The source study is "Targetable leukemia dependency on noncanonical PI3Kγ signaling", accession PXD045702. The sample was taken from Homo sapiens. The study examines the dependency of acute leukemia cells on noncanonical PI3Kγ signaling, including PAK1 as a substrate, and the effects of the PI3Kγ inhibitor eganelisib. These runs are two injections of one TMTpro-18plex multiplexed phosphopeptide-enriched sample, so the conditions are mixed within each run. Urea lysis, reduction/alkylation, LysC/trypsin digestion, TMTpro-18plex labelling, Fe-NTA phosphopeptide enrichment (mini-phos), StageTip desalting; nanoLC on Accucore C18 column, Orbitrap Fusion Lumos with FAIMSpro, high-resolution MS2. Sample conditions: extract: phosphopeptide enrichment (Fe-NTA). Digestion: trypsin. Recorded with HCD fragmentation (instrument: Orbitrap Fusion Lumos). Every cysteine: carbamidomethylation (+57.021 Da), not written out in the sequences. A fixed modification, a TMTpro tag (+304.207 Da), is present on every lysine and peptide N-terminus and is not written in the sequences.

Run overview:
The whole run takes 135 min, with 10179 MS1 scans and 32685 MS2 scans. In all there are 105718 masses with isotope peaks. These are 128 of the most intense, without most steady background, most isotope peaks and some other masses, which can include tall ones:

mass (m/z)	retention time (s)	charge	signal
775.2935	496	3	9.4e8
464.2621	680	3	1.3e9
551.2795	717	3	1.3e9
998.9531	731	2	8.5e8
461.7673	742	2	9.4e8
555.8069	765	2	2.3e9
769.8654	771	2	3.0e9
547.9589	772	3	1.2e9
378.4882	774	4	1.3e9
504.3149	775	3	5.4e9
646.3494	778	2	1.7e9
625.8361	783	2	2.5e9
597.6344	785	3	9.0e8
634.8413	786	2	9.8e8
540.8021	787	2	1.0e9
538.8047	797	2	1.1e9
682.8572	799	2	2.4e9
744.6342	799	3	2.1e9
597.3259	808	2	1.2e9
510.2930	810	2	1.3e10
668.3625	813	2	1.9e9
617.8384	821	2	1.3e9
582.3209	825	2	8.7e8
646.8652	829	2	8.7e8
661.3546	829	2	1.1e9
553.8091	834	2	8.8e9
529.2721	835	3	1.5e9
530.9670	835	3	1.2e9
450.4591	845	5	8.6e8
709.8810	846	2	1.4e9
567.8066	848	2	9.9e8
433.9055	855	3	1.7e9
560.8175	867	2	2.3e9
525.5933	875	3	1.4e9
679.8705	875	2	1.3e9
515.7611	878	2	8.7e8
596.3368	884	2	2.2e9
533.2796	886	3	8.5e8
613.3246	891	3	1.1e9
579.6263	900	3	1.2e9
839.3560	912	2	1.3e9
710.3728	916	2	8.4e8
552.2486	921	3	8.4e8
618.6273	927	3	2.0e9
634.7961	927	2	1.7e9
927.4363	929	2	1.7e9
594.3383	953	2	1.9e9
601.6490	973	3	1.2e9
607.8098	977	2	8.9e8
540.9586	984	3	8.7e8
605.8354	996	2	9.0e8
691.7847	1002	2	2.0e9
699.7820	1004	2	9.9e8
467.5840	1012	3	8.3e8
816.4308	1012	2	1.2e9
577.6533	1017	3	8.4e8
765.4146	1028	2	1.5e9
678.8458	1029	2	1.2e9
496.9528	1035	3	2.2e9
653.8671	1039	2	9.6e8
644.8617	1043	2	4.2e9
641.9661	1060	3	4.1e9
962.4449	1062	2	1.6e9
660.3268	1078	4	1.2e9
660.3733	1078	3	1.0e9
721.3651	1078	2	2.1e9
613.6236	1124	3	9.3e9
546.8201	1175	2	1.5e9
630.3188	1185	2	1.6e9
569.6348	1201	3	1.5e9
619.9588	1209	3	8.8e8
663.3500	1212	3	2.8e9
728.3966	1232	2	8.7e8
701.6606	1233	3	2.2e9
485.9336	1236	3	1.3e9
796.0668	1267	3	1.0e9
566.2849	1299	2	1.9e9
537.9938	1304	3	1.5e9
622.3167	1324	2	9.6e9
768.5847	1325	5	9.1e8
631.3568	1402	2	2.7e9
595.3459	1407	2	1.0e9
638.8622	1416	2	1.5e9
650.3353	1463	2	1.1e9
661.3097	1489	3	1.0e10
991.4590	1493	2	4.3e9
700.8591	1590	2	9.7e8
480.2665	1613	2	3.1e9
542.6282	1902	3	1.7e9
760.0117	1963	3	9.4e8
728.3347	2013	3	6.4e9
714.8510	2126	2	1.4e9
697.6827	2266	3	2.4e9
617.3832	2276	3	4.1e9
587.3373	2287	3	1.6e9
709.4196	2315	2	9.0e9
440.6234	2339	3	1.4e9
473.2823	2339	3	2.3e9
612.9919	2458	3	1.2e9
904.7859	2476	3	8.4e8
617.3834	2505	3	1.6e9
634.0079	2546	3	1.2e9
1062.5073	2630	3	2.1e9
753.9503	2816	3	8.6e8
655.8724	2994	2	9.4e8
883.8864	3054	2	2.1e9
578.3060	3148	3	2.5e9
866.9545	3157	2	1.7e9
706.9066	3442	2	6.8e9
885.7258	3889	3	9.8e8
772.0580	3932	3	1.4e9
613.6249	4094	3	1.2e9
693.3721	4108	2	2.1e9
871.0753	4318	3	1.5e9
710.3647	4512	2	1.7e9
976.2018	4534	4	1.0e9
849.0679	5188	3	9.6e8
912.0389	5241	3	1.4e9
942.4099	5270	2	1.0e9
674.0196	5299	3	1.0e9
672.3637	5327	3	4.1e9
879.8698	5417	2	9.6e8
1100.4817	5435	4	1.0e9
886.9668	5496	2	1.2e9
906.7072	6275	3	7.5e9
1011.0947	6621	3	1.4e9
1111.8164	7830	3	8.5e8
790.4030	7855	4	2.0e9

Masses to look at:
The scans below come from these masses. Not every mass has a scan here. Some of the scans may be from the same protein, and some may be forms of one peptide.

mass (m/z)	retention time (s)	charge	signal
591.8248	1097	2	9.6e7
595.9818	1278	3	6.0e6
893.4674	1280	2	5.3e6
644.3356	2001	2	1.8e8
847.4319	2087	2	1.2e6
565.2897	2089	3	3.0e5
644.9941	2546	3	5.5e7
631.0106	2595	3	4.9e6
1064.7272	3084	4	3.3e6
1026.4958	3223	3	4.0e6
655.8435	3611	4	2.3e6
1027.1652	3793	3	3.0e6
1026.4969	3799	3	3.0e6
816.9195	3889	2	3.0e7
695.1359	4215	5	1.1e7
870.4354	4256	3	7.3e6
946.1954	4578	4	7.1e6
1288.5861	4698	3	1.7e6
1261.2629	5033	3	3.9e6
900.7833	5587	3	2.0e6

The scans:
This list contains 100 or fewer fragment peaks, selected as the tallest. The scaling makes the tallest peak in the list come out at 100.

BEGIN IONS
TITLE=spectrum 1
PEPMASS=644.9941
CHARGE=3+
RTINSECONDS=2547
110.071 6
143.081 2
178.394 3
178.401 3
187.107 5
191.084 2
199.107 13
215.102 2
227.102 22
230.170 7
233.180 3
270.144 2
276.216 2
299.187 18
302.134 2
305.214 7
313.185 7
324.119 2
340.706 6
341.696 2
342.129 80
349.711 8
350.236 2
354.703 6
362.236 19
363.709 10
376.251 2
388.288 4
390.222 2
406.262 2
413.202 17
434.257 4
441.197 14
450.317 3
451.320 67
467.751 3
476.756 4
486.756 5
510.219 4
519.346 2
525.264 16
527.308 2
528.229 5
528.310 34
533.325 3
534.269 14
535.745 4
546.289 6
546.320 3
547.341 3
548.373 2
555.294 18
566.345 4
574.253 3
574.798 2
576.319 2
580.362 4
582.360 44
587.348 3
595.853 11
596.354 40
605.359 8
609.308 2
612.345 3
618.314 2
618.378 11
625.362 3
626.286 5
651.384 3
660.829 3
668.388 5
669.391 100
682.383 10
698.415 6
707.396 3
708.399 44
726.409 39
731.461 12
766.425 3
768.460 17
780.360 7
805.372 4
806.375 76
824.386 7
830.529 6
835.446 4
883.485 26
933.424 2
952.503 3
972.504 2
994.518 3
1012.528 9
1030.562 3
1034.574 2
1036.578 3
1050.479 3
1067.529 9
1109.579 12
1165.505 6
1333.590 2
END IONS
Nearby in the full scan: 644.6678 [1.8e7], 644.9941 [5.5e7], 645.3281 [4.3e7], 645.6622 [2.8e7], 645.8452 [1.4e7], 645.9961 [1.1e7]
Candidate: GPS[Phospho]PTPEDVSMK, 0.99
From: G2/mitotic-specific cyclin-B2 (CCNB2, O95067)
Annotated peaks: y1 at 451.320, y2 at 582.360, y3 at 669.391, y4 at 768.460, y5 at 883.485, y6 at 1012.528, y7 at 1109.579, y7++ at 555.294, b1 at 362.236, b3 at 626.286, b5 at 824.386, b7 at 1050.479, b8 at 1165.505, y3-H2O at 651.384, y6-H2O at 994.518, y7-H2O++ at 546.289, b3-H3PO4 at 528.310, b4-H3PO4 at 625.362, b5-H3PO4 at 726.409, b5-H2O at 806.375, b7-H3PO4 at 952.503, b8-H3PO4 at 1067.529, b10-H2O at 1333.590, internal VS at 187.107, internal PT at 199.107, internal DV at 215.102, internal PE at 227.102, internal DVS at 302.134, internal PED-H2O at 324.119, internal PED at 342.129, internal PEDV at 441.197, internal PEDVS at 528.229, cleaved tag at 305.214

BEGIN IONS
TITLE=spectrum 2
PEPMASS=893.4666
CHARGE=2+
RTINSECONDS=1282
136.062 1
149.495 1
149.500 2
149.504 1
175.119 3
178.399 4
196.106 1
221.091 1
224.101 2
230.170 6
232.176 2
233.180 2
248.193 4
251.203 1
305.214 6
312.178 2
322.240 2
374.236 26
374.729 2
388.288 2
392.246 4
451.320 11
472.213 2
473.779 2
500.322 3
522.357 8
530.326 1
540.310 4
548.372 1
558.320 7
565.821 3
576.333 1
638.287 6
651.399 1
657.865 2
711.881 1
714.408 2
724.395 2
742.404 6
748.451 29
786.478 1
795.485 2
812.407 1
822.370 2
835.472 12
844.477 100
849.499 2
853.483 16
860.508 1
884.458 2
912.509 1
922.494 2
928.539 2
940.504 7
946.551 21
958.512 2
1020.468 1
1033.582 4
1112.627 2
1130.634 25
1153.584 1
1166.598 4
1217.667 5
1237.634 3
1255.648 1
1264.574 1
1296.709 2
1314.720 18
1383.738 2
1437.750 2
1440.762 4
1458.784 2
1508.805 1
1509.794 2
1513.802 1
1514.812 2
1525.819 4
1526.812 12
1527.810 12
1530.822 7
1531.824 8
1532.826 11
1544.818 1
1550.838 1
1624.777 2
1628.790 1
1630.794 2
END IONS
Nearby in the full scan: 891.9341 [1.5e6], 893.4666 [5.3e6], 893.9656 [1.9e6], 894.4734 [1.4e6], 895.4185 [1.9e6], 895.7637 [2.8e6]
Candidate: S[Phospho]PSPSPTPEAK, 0.99
From: SWI/SNF complex subunit SMARCC2 (SMARCC2, Q8TAQ2)
Annotated peaks: y1 at 451.320, y2 at 522.357, y3 at 651.399, y4 at 748.451, y5 at 849.499, y6 at 946.551, y6++ at 473.779, y7 at 1033.582, y8 at 1130.634, y8++ at 565.821, y9 at 1217.667, y10 at 1314.720, y10++ at 657.865, b1 at 472.213, b9 at 1264.574, y6-H2O at 928.539, y8-H2O at 1112.627, y10-H2O at 1296.709, b3-H3PO4 at 558.320, b3-H2O at 638.287, b5-H3PO4 at 742.404, b5-H2O at 822.370, b7-H3PO4 at 940.504, b7-H2O at 1020.468, b9-H3PO4 at 1166.598, b10-H3PO4 at 1237.634, parent-H3PO4++ at 844.477, parent-H2O++ at 884.458, cleaved tag at 305.214

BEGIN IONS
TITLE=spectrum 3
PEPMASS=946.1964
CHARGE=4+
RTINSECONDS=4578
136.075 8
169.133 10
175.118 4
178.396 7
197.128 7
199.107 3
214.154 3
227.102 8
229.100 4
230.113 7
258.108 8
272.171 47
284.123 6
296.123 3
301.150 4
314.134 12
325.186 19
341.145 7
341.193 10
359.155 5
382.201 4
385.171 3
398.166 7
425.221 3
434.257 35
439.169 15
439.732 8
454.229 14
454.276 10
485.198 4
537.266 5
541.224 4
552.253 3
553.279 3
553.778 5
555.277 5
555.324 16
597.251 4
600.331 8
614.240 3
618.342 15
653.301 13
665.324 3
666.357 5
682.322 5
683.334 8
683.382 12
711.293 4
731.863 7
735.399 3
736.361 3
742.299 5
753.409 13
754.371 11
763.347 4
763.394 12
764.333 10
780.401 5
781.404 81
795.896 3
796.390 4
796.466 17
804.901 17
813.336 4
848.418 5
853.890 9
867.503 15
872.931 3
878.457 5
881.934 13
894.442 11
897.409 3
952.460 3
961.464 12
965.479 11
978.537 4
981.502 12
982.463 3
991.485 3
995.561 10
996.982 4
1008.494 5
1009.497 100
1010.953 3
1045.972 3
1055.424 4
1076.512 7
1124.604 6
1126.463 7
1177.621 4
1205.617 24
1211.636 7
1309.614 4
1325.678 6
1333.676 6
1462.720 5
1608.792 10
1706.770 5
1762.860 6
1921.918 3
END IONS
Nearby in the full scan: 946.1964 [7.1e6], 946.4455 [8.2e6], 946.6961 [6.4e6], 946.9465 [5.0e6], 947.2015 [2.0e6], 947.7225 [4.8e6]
Candidate: EPSYPMPVQETQAPESPGENSEQALQTLS[Phospho]PR, 0.99
From: Mitochondrial antiviral-signaling protein (MAVS, Q7Z434)
Annotated peaks: y1 at 175.118, y2 at 272.171, y3 at 439.169, y4 at 552.253, y5 at 653.301, y7 at 894.442, y8 at 965.479, y11 at 1309.614, y15 at 1706.770, y15++ at 853.890, y16++ at 897.409, y19++ at 1045.972, b1 at 434.257, b3 at 618.342, b4 at 781.404, b5 at 878.457, b6 at 1009.497, b8 at 1205.617, b9 at 1333.676, b10 at 1462.720, b13 at 1762.860, y3-H3PO4 at 341.193, y4-H3PO4 at 454.276, y5-H3PO4 at 555.324, y6-H3PO4 at 683.382, y6-H2O at 763.347, y6-NH3 at 764.333, y7-H3PO4 at 796.466, y8-H3PO4 at 867.503, y9-H3PO4 at 995.561, y9-NH3 at 1076.512, y10-H3PO4 at 1124.604, y11-H3PO4 at 1211.636, y12-H3PO4 at 1325.678, y15-H3PO4 at 1608.792, y15-H3PO4++ at 804.901, y16-H3PO4++ at 848.418, y18-H3PO4 at 1921.918, y18-H3PO4++ at 961.464, y19-H3PO4++ at 996.982, b3-H2O at 600.331, b4-H2O at 763.394, b6-H2O at 991.485, a4 at 753.409, a6 at 981.502, a8 at 1177.621, internal PV-CO at 169.133, internal PV at 197.128, internal PE-CO at 199.107, internal PE at 227.102, internal PM at 229.100, internal TQ at 230.113, internal QE at 258.108, internal PGE at 284.123, internal PES-H2O at 296.123, internal TQA at 301.150, internal PES at 314.134, internal PVQ at 325.186, internal QET-H2O at 341.145, internal QET at 359.155, internal APES at 385.171, internal PGEN at 398.166, internal PMPV at 425.221, internal PVQE at 454.229, internal PGENS at 485.198, internal PMPVQ at 553.279, internal PVQET at 555.277, internal PESPGE at 597.251, internal PGENSE at 614.240, internal PMPVQE at 682.322, internal PVQETQ at 683.334, imm Y at 136.075

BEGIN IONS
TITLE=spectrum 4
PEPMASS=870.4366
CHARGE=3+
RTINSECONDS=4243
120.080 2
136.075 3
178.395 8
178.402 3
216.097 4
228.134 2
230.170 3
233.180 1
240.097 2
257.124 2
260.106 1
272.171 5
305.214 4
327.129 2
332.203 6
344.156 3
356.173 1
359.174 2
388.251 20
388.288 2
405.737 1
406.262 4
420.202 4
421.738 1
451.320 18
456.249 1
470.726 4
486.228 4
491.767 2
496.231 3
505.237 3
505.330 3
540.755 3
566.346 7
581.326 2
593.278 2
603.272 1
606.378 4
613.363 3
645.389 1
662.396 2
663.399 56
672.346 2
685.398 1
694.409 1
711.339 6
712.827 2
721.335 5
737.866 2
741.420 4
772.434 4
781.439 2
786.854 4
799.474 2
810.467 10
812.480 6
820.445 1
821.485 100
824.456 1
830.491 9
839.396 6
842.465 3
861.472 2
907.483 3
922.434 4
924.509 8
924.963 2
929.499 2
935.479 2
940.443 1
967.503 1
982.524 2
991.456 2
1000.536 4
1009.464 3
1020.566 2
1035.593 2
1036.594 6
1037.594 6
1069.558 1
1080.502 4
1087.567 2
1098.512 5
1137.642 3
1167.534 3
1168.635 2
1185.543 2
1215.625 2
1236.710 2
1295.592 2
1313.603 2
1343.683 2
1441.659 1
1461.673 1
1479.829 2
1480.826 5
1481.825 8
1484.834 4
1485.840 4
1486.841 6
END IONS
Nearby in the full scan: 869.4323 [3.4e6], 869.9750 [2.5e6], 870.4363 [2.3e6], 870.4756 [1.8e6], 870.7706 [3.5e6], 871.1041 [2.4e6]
Candidate: T[Phospho]PQQTSASQQMLNFPDK, 0.99
From: SWI/SNF complex subunit SMARCC2 (SMARCC2, Q8TAQ2)
Annotated peaks: y1 at 451.320, y2 at 566.346, y3 at 663.399, y3++ at 332.203, y4 at 810.467, y4++ at 405.737, y5 at 924.509, y6 at 1037.594, y7 at 1168.635, b1 at 486.228, b3 at 711.339, b4 at 839.396, b5 at 940.443, b7 at 1098.512, b8 at 1185.543, b9 at 1313.603, b10 at 1441.659, y3-H2O at 645.389, y5-NH3 at 907.483, y6-NH3 at 1020.566, b3-H3PO4 at 613.363, b4-H3PO4 at 741.420, b5-H3PO4 at 842.465, b5-H2O at 922.434, b6-H3PO4 at 929.499, b6-H2O at 1009.464, b7-H3PO4 at 1000.536, b7-H2O at 1080.502, b8-H3PO4 at 1087.567, b8-H2O at 1167.534, b9-H3PO4 at 1215.625, b9-H2O at 1295.592, b10-H3PO4 at 1343.683, internal SQQ at 344.156, internal MLN at 359.174, imm F at 120.080, cleaved tag at 305.214

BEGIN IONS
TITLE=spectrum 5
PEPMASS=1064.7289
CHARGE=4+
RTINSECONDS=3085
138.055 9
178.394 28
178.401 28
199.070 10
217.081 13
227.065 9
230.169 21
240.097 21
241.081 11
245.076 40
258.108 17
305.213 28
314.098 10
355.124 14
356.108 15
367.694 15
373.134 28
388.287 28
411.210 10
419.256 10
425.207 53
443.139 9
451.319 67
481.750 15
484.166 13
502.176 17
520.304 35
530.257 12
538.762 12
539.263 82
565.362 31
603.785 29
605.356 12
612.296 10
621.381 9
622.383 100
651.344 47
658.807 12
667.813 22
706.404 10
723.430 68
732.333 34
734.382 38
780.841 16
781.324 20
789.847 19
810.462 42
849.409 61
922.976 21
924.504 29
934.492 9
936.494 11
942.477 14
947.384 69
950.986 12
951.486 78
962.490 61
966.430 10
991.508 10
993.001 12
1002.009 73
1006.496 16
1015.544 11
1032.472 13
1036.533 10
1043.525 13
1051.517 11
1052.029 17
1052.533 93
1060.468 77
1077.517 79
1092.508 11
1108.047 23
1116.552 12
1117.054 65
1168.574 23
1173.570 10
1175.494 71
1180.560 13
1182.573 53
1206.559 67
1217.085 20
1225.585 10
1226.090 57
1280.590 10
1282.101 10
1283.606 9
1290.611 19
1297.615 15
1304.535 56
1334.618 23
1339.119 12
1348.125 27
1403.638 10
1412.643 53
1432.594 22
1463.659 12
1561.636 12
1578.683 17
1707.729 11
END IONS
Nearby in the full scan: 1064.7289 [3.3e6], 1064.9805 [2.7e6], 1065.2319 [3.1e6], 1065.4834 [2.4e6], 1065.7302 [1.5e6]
Candidate: GGTMT[Phospho]DLDEQEDESMETTGKDEDENSTGNK, 0.99
From: SWI/SNF complex subunit SMARCC2 (SMARCC2, Q8TAQ2)
Annotated peaks: y1 at 451.319, y2 at 565.362, y3 at 622.383, y4 at 723.430, y5 at 810.462, y6 at 924.504, y8 at 1168.574, y9 at 1297.615, y10 at 1412.643, y11++ at 922.976, y12++ at 951.486, y13++ at 1002.009, y14++ at 1052.533, y15++ at 1117.054, y16++ at 1182.573, y17++ at 1226.090, y18++ at 1290.611, y19++ at 1348.125, b2 at 419.256, b3 at 520.304, b4 at 651.344, b6 at 947.384, b7 at 1060.468, b8 at 1175.494, b9 at 1304.535, b10 at 1432.594, b11 at 1561.636, y3-NH3 at 605.356, y4-NH3 at 706.404, y9-NH3 at 1280.590, y12-H2O++ at 942.477, y13-H2O++ at 993.001, y14-H2O++ at 1043.525, y15-H2O++ at 1108.047, y16-H2O++ at 1173.570, y17-H2O++ at 1217.085, y18-NH3++ at 1282.101, y19-H2O++ at 1339.119, y20-H2O++ at 1403.638, b5-H3PO4 at 734.382, b6-H3PO4 at 849.409, b7-H3PO4 at 962.490, b8-H3PO4 at 1077.517, b9-H3PO4 at 1206.559, b10-H3PO4 at 1334.618, b11-H3PO4 at 1463.659, b12-H3PO4 at 1578.683, b13-H3PO4 at 1707.729, a7 at 1032.472, internal ES-H2O at 199.070, internal ES at 217.081, internal DE-H2O at 227.065, internal EQ-H2O at 240.097, internal DE at 245.076, internal EQ at 258.108, internal DEQ-H2O at 355.124, internal DEQ at 373.134, internal DEQE at 502.176, cleaved tag at 305.213

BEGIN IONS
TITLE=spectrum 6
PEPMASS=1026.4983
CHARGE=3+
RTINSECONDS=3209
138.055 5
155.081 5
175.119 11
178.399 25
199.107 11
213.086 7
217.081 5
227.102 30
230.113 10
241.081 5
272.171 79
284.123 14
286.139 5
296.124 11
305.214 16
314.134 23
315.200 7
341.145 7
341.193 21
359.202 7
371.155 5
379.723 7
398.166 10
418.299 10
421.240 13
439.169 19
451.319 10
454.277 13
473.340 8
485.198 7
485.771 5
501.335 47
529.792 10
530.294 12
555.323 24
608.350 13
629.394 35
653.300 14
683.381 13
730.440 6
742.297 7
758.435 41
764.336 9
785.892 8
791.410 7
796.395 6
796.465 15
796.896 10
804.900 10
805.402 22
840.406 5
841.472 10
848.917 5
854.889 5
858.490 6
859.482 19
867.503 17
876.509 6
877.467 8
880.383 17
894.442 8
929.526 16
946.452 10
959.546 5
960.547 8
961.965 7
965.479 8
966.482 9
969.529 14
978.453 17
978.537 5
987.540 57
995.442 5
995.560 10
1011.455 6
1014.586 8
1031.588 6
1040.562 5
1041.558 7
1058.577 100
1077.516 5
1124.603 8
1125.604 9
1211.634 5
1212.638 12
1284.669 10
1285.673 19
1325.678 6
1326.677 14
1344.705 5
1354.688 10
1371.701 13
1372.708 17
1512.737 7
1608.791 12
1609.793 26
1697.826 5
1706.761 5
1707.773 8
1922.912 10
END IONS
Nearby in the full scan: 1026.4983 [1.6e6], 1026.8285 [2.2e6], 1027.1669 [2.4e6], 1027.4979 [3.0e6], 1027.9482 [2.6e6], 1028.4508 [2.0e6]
Relative to scan 3, this peptide measures about 704.28 Da lighter. Recurring here: scan 3's y1, y2, y3, y5, y7, y8 and y15. Moved by the same mass: scan 3's b8 to 501.335 (b2 here), b9 to 629.394 (b3 here), b10 to 758.435 (b4 here), b13 to 1058.577 (b7 here).
Candidate: PVQETQAPESPGENSEQALQTLS[Phospho]PR, 0.99
From: Mitochondrial antiviral-signaling protein (MAVS, Q7Z434)
Annotated peaks: y1 at 175.119, y2 at 272.171, y3 at 439.169, y5 at 653.300, y7 at 894.442, y8 at 965.479, y15 at 1706.761, b2 at 501.335, b3 at 629.394, b4 at 758.435, b5 at 859.482, b6 at 987.540, b7 at 1058.577, b9 at 1284.669, b10 at 1371.701, y3-H3PO4 at 341.193, y4-H3PO4 at 454.277, y5-H3PO4 at 555.323, y6-H3PO4 at 683.381, y6-NH3 at 764.336, y7-H3PO4 at 796.465, y8-H3PO4 at 867.503, y9-H3PO4 at 995.560, y10-H3PO4 at 1124.603, y11-H3PO4 at 1211.634, y12-H3PO4 at 1325.678, y15-H3PO4 at 1608.791, y15-H3PO4++ at 804.900, b5-H2O at 841.472, b6-H2O at 969.529, b7-H2O at 1040.562, b7-NH3 at 1041.558, b10-NH3 at 1354.688, a2 at 473.340, a4 at 730.440, a6 at 959.546, internal PG at 155.081, internal PE-CO at 199.107, internal ES at 217.081, internal PE at 227.102, internal TQ at 230.113, internal PGE at 284.123, internal PES-H2O at 296.124, internal PES at 314.134, internal ESPG at 371.155, internal PGEN at 398.166, internal PGENS at 485.198, cleaved tag at 305.214, y8 13C at 966.482, y10-H3PO4 13C at 1125.604, b10 13C at 1372.708, y15 13C at 1707.773

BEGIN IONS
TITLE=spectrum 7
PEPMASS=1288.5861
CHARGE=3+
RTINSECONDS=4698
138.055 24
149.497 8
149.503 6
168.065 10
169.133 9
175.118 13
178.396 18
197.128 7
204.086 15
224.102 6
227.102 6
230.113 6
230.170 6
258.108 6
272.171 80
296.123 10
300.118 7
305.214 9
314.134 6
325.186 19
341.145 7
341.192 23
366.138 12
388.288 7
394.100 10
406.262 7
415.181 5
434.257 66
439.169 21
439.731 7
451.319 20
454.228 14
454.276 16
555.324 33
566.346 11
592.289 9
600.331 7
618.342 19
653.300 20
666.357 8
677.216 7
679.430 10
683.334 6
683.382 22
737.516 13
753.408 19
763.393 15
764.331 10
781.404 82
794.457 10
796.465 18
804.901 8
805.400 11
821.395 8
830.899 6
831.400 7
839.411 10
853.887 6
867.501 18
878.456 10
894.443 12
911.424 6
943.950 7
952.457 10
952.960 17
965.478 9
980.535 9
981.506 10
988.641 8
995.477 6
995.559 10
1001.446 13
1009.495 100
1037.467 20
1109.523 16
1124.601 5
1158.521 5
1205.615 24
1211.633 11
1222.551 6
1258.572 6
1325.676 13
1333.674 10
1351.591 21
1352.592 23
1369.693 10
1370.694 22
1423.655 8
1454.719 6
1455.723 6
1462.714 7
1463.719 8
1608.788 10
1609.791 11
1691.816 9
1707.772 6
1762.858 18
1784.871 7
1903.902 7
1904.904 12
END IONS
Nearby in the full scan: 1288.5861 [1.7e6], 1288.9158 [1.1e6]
Candidate: EPSYPMPVQETQAPES[Phospho]PGENSEQALQTLS[Phospho]PR as its M+2 isotope, 0.99
From: Mitochondrial antiviral-signaling protein (MAVS, Q7Z434)
Annotated peaks: y1 at 175.118, y2 at 272.171, y3 at 439.169, y5 at 653.300, y7 at 894.443, y8 at 965.478, y12 at 1423.655, y15++ at 853.887, b1 at 434.257, b3 at 618.342, b4 at 781.404, b5 at 878.456, b6 at 1009.495, b8 at 1205.615, b9 at 1333.674, b10 at 1462.714, b12 at 1691.816, b13 at 1762.858, y3-H3PO4 at 341.192, y4-H3PO4 at 454.276, y5-H3PO4 at 555.324, y6-H3PO4 at 683.382, y6-NH3 at 764.331, y7-H3PO4 at 796.465, y8-H3PO4 at 867.501, y9-H3PO4 at 995.559, y10-H3PO4 at 1124.601, y11-H3PO4 at 1211.633, y12-H3PO4 at 1325.676, y13-H3PO4 at 1454.719, y15-H3PO4 at 1608.788, y15-H3PO4++ at 804.901, y18-H3PO4++ at 1001.446, b3-H2O at 600.331, b4-H2O at 763.393, a1 at 406.262, a4 at 753.408, a6 at 981.506, internal PV-CO at 169.133, internal PV at 197.128, internal PE at 227.102, internal TQ at 230.113, internal QE at 258.108, internal PVQ at 325.186, internal PES[Phospho] at 394.100, internal PVQE at 454.228, internal PES[Phospho]PGE at 677.216, internal PVQETQ at 683.334, cleaved tag at 305.214, y15-H3PO4++ 13C at 805.400, y13-H3PO4 13C at 1455.723, b10 13C at 1463.719, y15-H3PO4 13C at 1609.791

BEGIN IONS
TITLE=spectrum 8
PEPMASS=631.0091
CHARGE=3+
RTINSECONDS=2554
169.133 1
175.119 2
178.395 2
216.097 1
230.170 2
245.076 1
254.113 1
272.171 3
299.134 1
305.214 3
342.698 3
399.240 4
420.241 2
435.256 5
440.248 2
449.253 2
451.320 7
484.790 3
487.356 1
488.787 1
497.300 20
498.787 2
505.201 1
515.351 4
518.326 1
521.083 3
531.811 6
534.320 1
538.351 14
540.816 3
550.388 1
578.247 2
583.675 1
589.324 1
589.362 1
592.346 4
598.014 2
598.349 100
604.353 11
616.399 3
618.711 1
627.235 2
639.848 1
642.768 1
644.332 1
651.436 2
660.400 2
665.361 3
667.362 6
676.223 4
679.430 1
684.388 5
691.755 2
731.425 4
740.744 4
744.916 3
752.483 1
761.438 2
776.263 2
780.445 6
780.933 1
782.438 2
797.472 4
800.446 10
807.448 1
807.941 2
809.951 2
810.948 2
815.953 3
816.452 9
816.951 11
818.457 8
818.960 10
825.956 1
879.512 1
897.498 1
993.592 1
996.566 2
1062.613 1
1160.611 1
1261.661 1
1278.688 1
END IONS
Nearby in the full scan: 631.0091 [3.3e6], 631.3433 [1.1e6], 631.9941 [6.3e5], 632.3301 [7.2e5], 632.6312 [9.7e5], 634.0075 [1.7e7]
Candidate: PITDS[Phospho]PVLGAQRPR, 0.99
From: Methionine adenosyltransferase 2 subunit beta (MAT2B, Q9NZL9)
Annotated peaks: y1 at 175.119, y2 at 272.171, y6 at 684.388, y6++ at 342.698, y7 at 797.472, y7++ at 399.240, y9 at 993.592, y9++ at 497.300, b2 at 515.351, b3 at 616.399, b4 at 731.425, y6-NH3 at 667.362, y7-NH3 at 780.445, y8-NH3 at 879.512, y9-NH3++ at 488.787, y10-H3PO4 at 1062.613, y10-H3PO4++ at 531.811, y11-H3PO4++ at 589.324, y12-H3PO4 at 1278.688, y12-H3PO4++ at 639.848, b5-H3PO4 at 800.446, b6-H3PO4 at 897.498, b7-H3PO4 at 996.566, b12-H3PO4++ at 761.438, a2 at 487.356, parent-H3PO4+++ at 598.349, cleaved tag at 305.214

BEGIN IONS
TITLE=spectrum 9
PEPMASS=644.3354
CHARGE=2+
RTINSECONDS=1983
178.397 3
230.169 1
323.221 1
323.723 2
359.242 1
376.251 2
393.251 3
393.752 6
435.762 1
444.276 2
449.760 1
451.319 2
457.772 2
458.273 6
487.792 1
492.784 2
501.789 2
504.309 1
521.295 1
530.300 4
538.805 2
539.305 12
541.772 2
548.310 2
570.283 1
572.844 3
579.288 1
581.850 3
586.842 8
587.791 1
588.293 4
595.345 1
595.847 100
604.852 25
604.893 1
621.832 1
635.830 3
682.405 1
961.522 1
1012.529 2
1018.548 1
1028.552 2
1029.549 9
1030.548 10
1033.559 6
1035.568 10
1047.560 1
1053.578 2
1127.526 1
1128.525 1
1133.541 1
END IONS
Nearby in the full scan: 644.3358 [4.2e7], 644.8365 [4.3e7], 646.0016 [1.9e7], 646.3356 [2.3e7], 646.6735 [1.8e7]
Candidate: ALRAS[Phospho]ESGI, 0.90
From: Adhesion G protein-coupled receptor E5 (ADGRE5, P48960)
Annotated peaks: b1 at 376.251, b6 at 1012.529, b5-H3PO4++ at 393.251, b6-H3PO4++ at 457.772, b7-NH3++ at 541.772, b8-NH3++ at 570.283, parent-H3PO4++ at 595.345, parent-NH3++ at 635.830

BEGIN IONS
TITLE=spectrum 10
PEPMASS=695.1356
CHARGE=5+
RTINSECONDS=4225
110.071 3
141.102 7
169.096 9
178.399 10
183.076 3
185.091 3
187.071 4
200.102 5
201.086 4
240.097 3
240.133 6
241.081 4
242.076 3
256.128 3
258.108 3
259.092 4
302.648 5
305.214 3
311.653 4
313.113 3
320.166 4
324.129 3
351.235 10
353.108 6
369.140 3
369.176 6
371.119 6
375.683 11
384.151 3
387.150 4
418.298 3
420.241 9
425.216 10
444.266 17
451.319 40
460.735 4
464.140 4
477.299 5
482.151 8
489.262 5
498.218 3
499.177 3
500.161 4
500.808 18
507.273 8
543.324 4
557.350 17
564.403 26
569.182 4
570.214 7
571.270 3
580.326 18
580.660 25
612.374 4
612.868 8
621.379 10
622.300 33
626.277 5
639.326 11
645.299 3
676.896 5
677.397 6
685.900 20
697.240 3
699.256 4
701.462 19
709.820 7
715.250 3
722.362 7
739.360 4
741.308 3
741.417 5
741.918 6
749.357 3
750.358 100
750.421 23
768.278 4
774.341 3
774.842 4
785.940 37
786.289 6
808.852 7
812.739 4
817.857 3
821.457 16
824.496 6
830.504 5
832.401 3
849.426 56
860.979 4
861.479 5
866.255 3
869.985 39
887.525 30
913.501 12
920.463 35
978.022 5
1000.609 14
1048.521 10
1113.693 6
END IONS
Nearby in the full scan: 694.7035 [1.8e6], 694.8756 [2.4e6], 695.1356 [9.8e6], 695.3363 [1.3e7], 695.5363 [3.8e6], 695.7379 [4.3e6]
Candidate: DSDQVAQS[Phospho]DGEESPAAEEQLLGEHIK as its M+1 isotope, 0.99
From: Protein transport protein Sec31A (SEC31A, O94979)
Annotated peaks: y1 at 451.319, y2 at 564.403, y3 at 701.462, y3++ at 351.235, y4 at 830.504, y5 at 887.525, y5++ at 444.266, y6 at 1000.609, y6++ at 500.808, y7 at 1113.693, y7++ at 557.350, y8++ at 621.379, y9++ at 685.900, y10++ at 750.421, y11++ at 785.940, y12++ at 821.457, y13++ at 869.985, y13+++ at 580.326, y14++ at 913.501, y15++ at 978.022, b1 at 420.241, b2 at 507.273, b3 at 622.300, b4 at 750.358, b5 at 849.426, b6 at 920.463, b7 at 1048.521, y8-H2O++ at 612.374, y8-NH3++ at 612.868, y9-H2O++ at 676.896, y10-H2O++ at 741.417, y13-H2O++ at 860.979, y13-NH3++ at 861.479, b2-H2O at 489.262, b5-NH3 at 832.401, a4 at 722.362, internal PA-CO at 141.102, internal PA at 169.096, internal AE-H2O at 183.076, internal SP at 185.091, internal GE at 187.071, internal AQ at 200.102, internal AE at 201.086, internal EQ-H2O at 240.097, internal PAA at 240.133, internal EE-H2O at 241.081, internal SPA at 256.128, internal EQ at 258.108, internal EE at 259.092, internal GEH at 324.129, internal EEQ-H2O at 369.140, internal PAAE at 369.176, internal EEQ at 387.150, internal PAAEE at 498.218, internal PAAEEQ at 626.277, imm H at 110.071, cleaved tag at 305.214, y13+++ 13C at 580.660, y9-H2O++ 13C at 677.397, y10-H2O++ 13C at 741.918

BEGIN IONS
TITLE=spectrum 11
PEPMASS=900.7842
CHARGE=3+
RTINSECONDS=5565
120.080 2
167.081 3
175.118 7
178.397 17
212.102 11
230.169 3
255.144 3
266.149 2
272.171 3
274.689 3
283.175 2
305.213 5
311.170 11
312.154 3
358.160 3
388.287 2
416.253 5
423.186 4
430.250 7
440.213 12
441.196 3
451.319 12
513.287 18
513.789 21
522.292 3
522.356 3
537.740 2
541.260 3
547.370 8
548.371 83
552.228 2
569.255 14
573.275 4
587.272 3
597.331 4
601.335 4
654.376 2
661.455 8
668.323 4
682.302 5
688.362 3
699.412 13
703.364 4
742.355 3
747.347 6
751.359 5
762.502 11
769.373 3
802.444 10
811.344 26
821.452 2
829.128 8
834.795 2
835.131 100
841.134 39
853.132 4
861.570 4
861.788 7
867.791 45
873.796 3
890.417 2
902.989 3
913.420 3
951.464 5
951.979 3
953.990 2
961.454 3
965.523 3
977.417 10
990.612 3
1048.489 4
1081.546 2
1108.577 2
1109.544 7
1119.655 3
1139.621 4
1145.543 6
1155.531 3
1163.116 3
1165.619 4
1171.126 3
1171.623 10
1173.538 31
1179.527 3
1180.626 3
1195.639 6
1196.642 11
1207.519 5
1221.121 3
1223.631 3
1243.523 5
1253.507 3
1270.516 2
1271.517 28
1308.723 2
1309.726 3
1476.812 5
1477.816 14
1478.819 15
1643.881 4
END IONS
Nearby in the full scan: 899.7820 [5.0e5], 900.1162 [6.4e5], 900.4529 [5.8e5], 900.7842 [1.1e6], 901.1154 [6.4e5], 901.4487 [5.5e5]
Candidate: DM[Oxidation]DEPS[Phospho]PVPNVEEVTLPK, 0.99
From: SWI/SNF complex subunit SMARCC2 (SMARCC2, Q8TAQ2)
Annotated peaks: y1 at 451.319, y2 at 548.371, y2++ at 274.689, y3 at 661.455, y4 at 762.502, y5 at 861.570, y6 at 990.612, y7 at 1119.655, b3 at 682.302, b4 at 811.344, b8 at 1271.517, b4-CH4SO at 747.347, b6-H3PO4 at 977.417, b8-H3PO4 at 1173.538, b8-CH4SO at 1207.519, b8-H2O at 1253.507, a8 at 1243.523, internal VPN at 311.170, internal VEE at 358.160, internal PNVE at 440.213, internal PNVEE at 569.255, internal PNVEEV at 668.323, cleaved tag at 305.213

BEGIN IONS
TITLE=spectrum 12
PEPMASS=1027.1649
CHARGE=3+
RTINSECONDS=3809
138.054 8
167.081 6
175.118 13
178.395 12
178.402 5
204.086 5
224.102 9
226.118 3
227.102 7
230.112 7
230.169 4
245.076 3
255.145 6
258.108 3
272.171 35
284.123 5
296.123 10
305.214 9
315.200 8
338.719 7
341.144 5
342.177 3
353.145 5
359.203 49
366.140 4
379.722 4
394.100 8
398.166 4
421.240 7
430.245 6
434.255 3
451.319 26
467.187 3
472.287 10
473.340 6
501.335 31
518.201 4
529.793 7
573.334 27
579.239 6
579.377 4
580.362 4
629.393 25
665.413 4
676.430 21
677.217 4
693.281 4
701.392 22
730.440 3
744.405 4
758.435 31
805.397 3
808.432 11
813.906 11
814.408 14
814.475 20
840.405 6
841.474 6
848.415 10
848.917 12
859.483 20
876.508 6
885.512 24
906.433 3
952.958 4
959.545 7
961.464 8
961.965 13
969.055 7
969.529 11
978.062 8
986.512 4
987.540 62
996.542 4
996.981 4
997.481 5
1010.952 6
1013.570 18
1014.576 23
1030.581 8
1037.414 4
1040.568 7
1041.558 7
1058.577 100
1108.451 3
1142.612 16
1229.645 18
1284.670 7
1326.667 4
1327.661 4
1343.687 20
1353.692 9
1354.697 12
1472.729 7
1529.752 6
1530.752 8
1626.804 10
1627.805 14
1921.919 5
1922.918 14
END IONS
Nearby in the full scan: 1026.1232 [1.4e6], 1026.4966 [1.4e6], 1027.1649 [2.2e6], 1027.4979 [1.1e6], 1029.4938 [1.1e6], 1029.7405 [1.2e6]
Candidate: PVQETQAPES[Phospho]PGENSEQALQTLSPR as its M+2 isotope, 0.99
From: Mitochondrial antiviral-signaling protein (MAVS, Q7Z434)
Annotated peaks: y1 at 175.118, y2 at 272.171, y3 at 359.203, y4 at 472.287, y5 at 573.334, y6 at 701.392, y7 at 814.475, y8 at 885.512, y9 at 1013.570, y10 at 1142.612, y11 at 1229.645, y12 at 1343.687, y13 at 1472.729, y14 at 1529.752, y15 at 1626.804, y15++ at 813.906, b2 at 501.335, b3 at 629.393, b4 at 758.435, b5 at 859.483, b6 at 987.540, b7 at 1058.577, b9 at 1284.670, y2-NH3 at 255.145, y3-NH3 at 342.177, y8-H2O++ at 434.255, y9-NH3 at 996.542, y12-NH3 at 1326.667, y15-NH3++ at 805.397, y16-H3PO4++ at 848.415, y18-H3PO4 at 1921.919, y18-H3PO4++ at 961.464, y19-H3PO4++ at 996.981, b5-H2O at 841.474, b6-H2O at 969.529, b7-H2O at 1040.568, b7-NH3 at 1041.558, b10-H3PO4 at 1353.692, a2 at 473.340, a4 at 730.440, a6 at 959.545, a7 at 1030.581, internal PE at 227.102, internal TQ at 230.112, internal QE at 258.108, internal PGE at 284.123, internal PES[Phospho] at 394.100, internal PGEN at 398.166, internal PES[Phospho]PGE at 677.217, cleaved tag at 305.214, y15++ 13C at 814.408, y16-H3PO4++ 13C at 848.917, y18-H3PO4++ 13C at 961.965, y19-H3PO4++ 13C at 997.481, y9 13C at 1014.576, y12-NH3 13C at 1327.661, b10-H3PO4 13C at 1354.697, y14 13C at 1530.752, y15 13C at 1627.805, y18-H3PO4 13C at 1922.918

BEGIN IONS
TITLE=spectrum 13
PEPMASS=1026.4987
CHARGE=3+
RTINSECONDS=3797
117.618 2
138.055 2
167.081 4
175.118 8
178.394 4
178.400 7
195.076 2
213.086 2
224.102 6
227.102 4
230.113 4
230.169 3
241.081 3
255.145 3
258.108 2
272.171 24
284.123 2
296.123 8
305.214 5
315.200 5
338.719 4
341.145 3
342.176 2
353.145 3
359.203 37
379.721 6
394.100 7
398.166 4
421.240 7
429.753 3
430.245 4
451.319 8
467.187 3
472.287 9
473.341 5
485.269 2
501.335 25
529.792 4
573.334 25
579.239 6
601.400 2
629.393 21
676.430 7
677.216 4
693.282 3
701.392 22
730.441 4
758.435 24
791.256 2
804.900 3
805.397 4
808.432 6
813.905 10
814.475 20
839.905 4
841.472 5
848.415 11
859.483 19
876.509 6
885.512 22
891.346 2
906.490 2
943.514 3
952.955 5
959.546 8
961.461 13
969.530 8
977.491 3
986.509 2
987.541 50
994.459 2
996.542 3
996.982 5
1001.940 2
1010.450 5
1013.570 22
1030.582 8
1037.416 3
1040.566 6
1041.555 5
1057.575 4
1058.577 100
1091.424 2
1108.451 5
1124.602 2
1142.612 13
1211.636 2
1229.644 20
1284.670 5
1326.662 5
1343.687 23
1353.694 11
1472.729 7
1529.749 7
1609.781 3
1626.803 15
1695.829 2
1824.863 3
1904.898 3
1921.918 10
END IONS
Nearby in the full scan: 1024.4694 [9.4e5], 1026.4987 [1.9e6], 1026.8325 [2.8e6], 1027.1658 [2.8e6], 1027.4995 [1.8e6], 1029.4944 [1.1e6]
The same precursor as scan 6, but 10 min later. A modification may sit on another residue here, which would move the fragments between the two sites. Recurring here: that scan's b3, b4, b5, b6, b7, b9, y1 and y2.
Candidate: PVQETQAPES[Phospho]PGENSEQALQTLSPR, 0.99
From: Mitochondrial antiviral-signaling protein (MAVS, Q7Z434)
Annotated peaks: y1 at 175.118, y2 at 272.171, y3 at 359.203, y4 at 472.287, y5 at 573.334, y6 at 701.392, y7 at 814.475, y8 at 885.512, y9 at 1013.570, y10 at 1142.612, y11 at 1229.644, y12 at 1343.687, y13 at 1472.729, y14 at 1529.749, y15 at 1626.803, y15++ at 813.905, y18++ at 1010.450, b2 at 501.335, b3 at 629.393, b4 at 758.435, b5 at 859.483, b6 at 987.541, b7 at 1058.577, b9 at 1284.670, y2-NH3 at 255.145, y3-NH3 at 342.176, y9-NH3 at 996.542, y10-H2O at 1124.602, y11-H2O at 1211.636, y12-NH3 at 1326.662, y15-NH3 at 1609.781, y15-H2O++ at 804.900, y15-NH3++ at 805.397, y16-H3PO4 at 1695.829, y16-H3PO4++ at 848.415, y17-H3PO4 at 1824.863, y18-H3PO4 at 1921.918, y18-H3PO4++ at 961.461, y18-NH3++ at 1001.940, y19-H3PO4++ at 996.982, b5-H2O at 841.472, b6-H2O at 969.530, b7-H2O at 1040.566, b7-NH3 at 1041.555, b10-H3PO4 at 1353.694, a2 at 473.341, a3 at 601.400, a4 at 730.441, a6 at 959.546, a7 at 1030.582, internal PE at 227.102, internal TQ at 230.113, internal QE at 258.108, internal PGE at 284.123, internal PES[Phospho] at 394.100, internal PGEN at 398.166, internal PES[Phospho]PGE at 677.216, cleaved tag at 305.214

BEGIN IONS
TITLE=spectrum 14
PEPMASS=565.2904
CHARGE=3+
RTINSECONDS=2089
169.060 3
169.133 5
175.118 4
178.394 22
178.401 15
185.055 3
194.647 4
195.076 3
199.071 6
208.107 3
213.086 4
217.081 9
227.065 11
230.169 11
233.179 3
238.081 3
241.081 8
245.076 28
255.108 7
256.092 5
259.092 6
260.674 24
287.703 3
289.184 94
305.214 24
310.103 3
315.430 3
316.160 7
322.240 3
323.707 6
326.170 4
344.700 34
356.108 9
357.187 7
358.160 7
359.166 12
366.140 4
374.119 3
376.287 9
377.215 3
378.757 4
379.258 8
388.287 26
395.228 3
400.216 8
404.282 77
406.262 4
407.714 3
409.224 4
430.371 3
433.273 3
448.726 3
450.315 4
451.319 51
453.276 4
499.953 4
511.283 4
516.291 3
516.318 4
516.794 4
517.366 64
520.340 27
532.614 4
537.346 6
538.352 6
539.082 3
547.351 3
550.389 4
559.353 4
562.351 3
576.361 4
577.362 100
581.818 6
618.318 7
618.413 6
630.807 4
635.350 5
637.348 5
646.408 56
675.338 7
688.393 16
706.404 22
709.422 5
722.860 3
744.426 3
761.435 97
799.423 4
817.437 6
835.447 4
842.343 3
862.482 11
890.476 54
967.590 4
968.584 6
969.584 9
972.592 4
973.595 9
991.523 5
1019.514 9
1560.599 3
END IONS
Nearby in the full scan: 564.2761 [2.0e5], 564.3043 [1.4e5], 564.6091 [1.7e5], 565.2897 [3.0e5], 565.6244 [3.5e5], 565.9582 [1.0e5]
Candidate: VLEDEEGS[Phospho]K, 0.99
From: Exosome complex component RRP42 (EXOSC7, Q15024)
Annotated peaks: y1 at 451.319, y2 at 618.318, y3 at 675.338, b1 at 404.282, b2 at 517.366, b3 at 646.408, b4 at 761.435, b5 at 890.476, b6 at 1019.514, y2-H3PO4 at 520.340, y2-H3PO4++ at 260.674, y3-H3PO4 at 577.362, y3-H3PO4++ at 289.184, y4-H3PO4 at 706.404, y5-H3PO4 at 835.447, a1 at 376.287, a3 at 618.413, a5 at 862.482, a6 at 991.523, internal ED-CO at 217.081, internal ED-H2O at 227.065, internal EE-H2O at 241.081, internal ED at 245.076, internal EE at 259.092, internal EDE-H2O at 356.108, internal LED at 358.160, internal EDE at 374.119, cleaved tag at 305.214

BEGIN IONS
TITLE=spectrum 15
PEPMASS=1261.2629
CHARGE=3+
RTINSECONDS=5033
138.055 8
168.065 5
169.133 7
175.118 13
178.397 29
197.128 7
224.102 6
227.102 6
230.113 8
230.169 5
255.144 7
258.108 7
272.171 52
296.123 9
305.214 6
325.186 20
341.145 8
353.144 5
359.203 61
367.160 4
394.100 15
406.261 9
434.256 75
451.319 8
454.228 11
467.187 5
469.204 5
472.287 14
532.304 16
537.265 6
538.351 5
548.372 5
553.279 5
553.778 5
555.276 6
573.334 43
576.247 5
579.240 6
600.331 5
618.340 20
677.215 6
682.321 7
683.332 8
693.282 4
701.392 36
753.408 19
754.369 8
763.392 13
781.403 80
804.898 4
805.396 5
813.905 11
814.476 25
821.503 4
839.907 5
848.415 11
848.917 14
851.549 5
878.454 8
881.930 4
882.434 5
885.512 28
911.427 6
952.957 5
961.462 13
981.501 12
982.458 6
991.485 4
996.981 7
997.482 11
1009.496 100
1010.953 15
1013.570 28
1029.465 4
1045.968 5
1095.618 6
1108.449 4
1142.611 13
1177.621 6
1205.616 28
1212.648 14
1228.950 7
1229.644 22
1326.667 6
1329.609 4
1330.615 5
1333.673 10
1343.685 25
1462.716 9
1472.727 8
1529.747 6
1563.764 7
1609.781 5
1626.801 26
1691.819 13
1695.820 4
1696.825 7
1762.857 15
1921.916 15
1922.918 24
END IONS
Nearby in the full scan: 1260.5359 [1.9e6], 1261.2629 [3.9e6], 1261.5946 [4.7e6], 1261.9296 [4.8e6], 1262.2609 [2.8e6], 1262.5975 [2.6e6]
Same neutral mass as scan 3, at another charge, but 8 min later. A modification may sit on another residue here, which would move the fragments between the two sites. The peaks in common include scan 3's b6, b8, b9, b10, b13, y1, y2 and y19++.
Candidate: EPSYPMPVQETQAPES[Phospho]PGENSEQALQTLSPR, 0.99
From: Mitochondrial antiviral-signaling protein (MAVS, Q7Z434)
Annotated peaks: y1 at 175.118, y2 at 272.171, y3 at 359.203, y4 at 472.287, y5 at 573.334, y6 at 701.392, y7 at 814.476, y8 at 885.512, y9 at 1013.570, y10 at 1142.611, y11 at 1229.644, y12 at 1343.685, y13 at 1472.727, y14 at 1529.747, y15 at 1626.801, y15++ at 813.905, y19++ at 1045.968, b1 at 434.256, b3 at 618.340, b4 at 781.403, b5 at 878.454, b6 at 1009.496, b8 at 1205.616, b9 at 1333.673, b10 at 1462.716, b11 at 1563.764, b12 at 1691.819, b13 at 1762.857, y2-NH3 at 255.144, y12-NH3 at 1326.667, y15-NH3 at 1609.781, y15-H2O++ at 804.898, y15-NH3++ at 805.396, y16-H3PO4 at 1695.820, y16-H3PO4++ at 848.415, y18-H3PO4 at 1921.916, y18-H3PO4++ at 961.462, y19-H3PO4++ at 996.981, y24-H2O++ at 1329.609, b3-H2O at 600.331, b4-H2O at 763.392, b6-H2O at 991.485, a1 at 406.261, a4 at 753.408, a6 at 981.501, a8 at 1177.621, internal PV-CO at 169.133, internal PV at 197.128, internal PE at 227.102, internal TQ at 230.113, internal QE at 258.108, internal PVQ at 325.186, internal PES[Phospho] at 394.100, internal PVQE at 454.228, internal PMPVQ at 553.279, internal PVQET at 555.276, internal PSYPM at 576.247, internal PES[Phospho]PGE at 677.215, internal PMPVQE at 682.321, internal PVQETQ at 683.332, cleaved tag at 305.214, y16-H3PO4++ 13C at 848.917, y19-H3PO4++ 13C at 997.482, y16-H3PO4 13C at 1696.825, y18-H3PO4 13C at 1922.918

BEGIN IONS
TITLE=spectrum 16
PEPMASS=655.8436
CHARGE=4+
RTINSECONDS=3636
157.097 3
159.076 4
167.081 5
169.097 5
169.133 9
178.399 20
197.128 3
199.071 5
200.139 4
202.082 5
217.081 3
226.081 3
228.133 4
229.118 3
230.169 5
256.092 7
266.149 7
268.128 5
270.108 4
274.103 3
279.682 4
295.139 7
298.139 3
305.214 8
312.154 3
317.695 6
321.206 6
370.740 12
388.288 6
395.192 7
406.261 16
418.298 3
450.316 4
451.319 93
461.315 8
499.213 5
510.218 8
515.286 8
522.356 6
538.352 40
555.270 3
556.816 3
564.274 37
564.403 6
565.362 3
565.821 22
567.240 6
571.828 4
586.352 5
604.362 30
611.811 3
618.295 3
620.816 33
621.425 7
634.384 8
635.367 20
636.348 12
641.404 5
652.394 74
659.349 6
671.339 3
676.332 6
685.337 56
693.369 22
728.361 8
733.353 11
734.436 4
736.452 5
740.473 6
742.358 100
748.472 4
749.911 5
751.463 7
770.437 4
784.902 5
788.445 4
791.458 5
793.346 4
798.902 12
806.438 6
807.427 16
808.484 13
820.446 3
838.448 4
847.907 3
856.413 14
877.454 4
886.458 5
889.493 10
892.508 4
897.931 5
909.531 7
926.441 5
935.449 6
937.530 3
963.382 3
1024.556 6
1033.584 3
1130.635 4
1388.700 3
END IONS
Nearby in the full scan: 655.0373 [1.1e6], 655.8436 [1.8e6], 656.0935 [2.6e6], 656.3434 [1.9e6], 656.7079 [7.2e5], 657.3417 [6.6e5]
Candidate: RPT[Phospho]VSSDLENIDTGVNSK, 0.99
From: G2/mitotic-specific cyclin-B2 (CCNB2, O95067)
Annotated peaks: y1 at 451.319, y2 at 538.352, y3 at 652.394, y4 at 751.463, y5 at 808.484, y6 at 909.531, y7 at 1024.556, b1 at 461.315, b4 at 838.448, b7++ at 564.274, b8++ at 620.816, b9++ at 685.337, b10++ at 742.358, b11++ at 798.902, b12++ at 856.413, b14++ at 935.449, y3-H2O at 634.384, y3-NH3 at 635.367, y3-H2O++ at 317.695, y4-NH3 at 734.436, y5-NH3 at 791.458, y6-NH3 at 892.508, b3-H3PO4 at 641.404, b3-H3PO4++ at 321.206, b4-H3PO4 at 740.473, b4-H2O at 820.446, b4-H3PO4++ at 370.740, b7-H3PO4++ at 515.286, b7-H2O++ at 555.270, b8-H3PO4++ at 571.828, b8-H2O++ at 611.811, b9-H3PO4++ at 636.348, b9-H2O++ at 676.332, b10-H3PO4++ at 693.369, b10-H2O++ at 733.353, b11-H3PO4++ at 749.911, b12-H3PO4++ at 807.427, b12-NH3++ at 847.907, b13-H2O++ at 897.931, b14-H3PO4++ at 886.458, b14-H2O++ at 926.441, internal GV at 157.097, internal TG at 159.076, internal DT-H2O at 199.071, internal NI-CO at 200.139, internal NS at 202.082, internal DT at 217.081, internal NI at 228.133, internal DL at 229.118, internal DTG-H2O at 256.092, internal DTG at 274.103, cleaved tag at 305.214

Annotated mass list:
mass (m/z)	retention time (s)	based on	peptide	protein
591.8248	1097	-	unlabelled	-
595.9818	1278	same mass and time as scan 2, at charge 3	S[Phospho]PSPSPTPEAK	SMARCC2
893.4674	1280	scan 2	S[Phospho]PSPSPTPEAK	SMARCC2
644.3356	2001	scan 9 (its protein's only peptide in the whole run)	ALRAS[Phospho]ESGI	ADGRE5 (rests on one peptide)
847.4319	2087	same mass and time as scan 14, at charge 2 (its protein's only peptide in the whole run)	VLEDEEGS[Phospho]K	EXOSC7 (rests on one peptide)
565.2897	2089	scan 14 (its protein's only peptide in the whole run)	VLEDEEGS[Phospho]K	EXOSC7 (rests on one peptide)
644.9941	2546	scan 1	GPS[Phospho]PTPEDVSMK	CCNB2
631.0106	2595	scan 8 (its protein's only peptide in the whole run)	PITDS[Phospho]PVLGAQRPR	MAT2B (rests on one peptide)
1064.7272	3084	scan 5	GGTMT[Phospho]DLDEQEDESMETTGKDEDENSTGNK	SMARCC2
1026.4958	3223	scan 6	PVQETQAPESPGENSEQALQTLS[Phospho]PR	MAVS
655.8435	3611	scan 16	RPT[Phospho]VSSDLENIDTGVNSK	CCNB2
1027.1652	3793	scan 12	PVQETQAPES[Phospho]PGENSEQALQTLSPR as its M+2 isotope	MAVS
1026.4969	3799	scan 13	PVQETQAPES[Phospho]PGENSEQALQTLSPR	MAVS
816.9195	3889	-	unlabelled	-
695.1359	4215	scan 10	DSDQVAQS[Phospho]DGEESPAAEEQLLGEHIK as its M+1 isotope	SEC31A
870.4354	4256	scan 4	T[Phospho]PQQTSASQQMLNFPDK	SMARCC2
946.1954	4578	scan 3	EPSYPMPVQETQAPESPGENSEQALQTLS[Phospho]PR	MAVS
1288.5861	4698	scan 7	EPSYPMPVQETQAPES[Phospho]PGENSEQALQTLS[Phospho]PR as its M+2 isotope	MAVS
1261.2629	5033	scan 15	EPSYPMPVQETQAPES[Phospho]PGENSEQALQTLSPR	MAVS
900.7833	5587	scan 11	DM[Oxidation]DEPS[Phospho]PVPNVEEVTLPK	SMARCC2

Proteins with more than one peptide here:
- Scans 1 and 16: 2 peptides of G2/mitotic-specific cyclin-B2 (CCNB2, O95067). These scans cover residues 6-23 and 90-101 of its 398 residues.
- Scans 2, 4, 5 and 11: 4 peptides of SWI/SNF complex subunit SMARCC2 (SMARCC2, Q8TAQ2). These scans cover residues 302-312, 342-359, 374-403 and 548-564 of its 1214 residues.
- Scans 3, 6, 7, 12, 13 and 15: 2 peptides of Mitochondrial antiviral-signaling protein (MAVS, Q7Z434). These scans cover residues 137-167 of its 540 residues.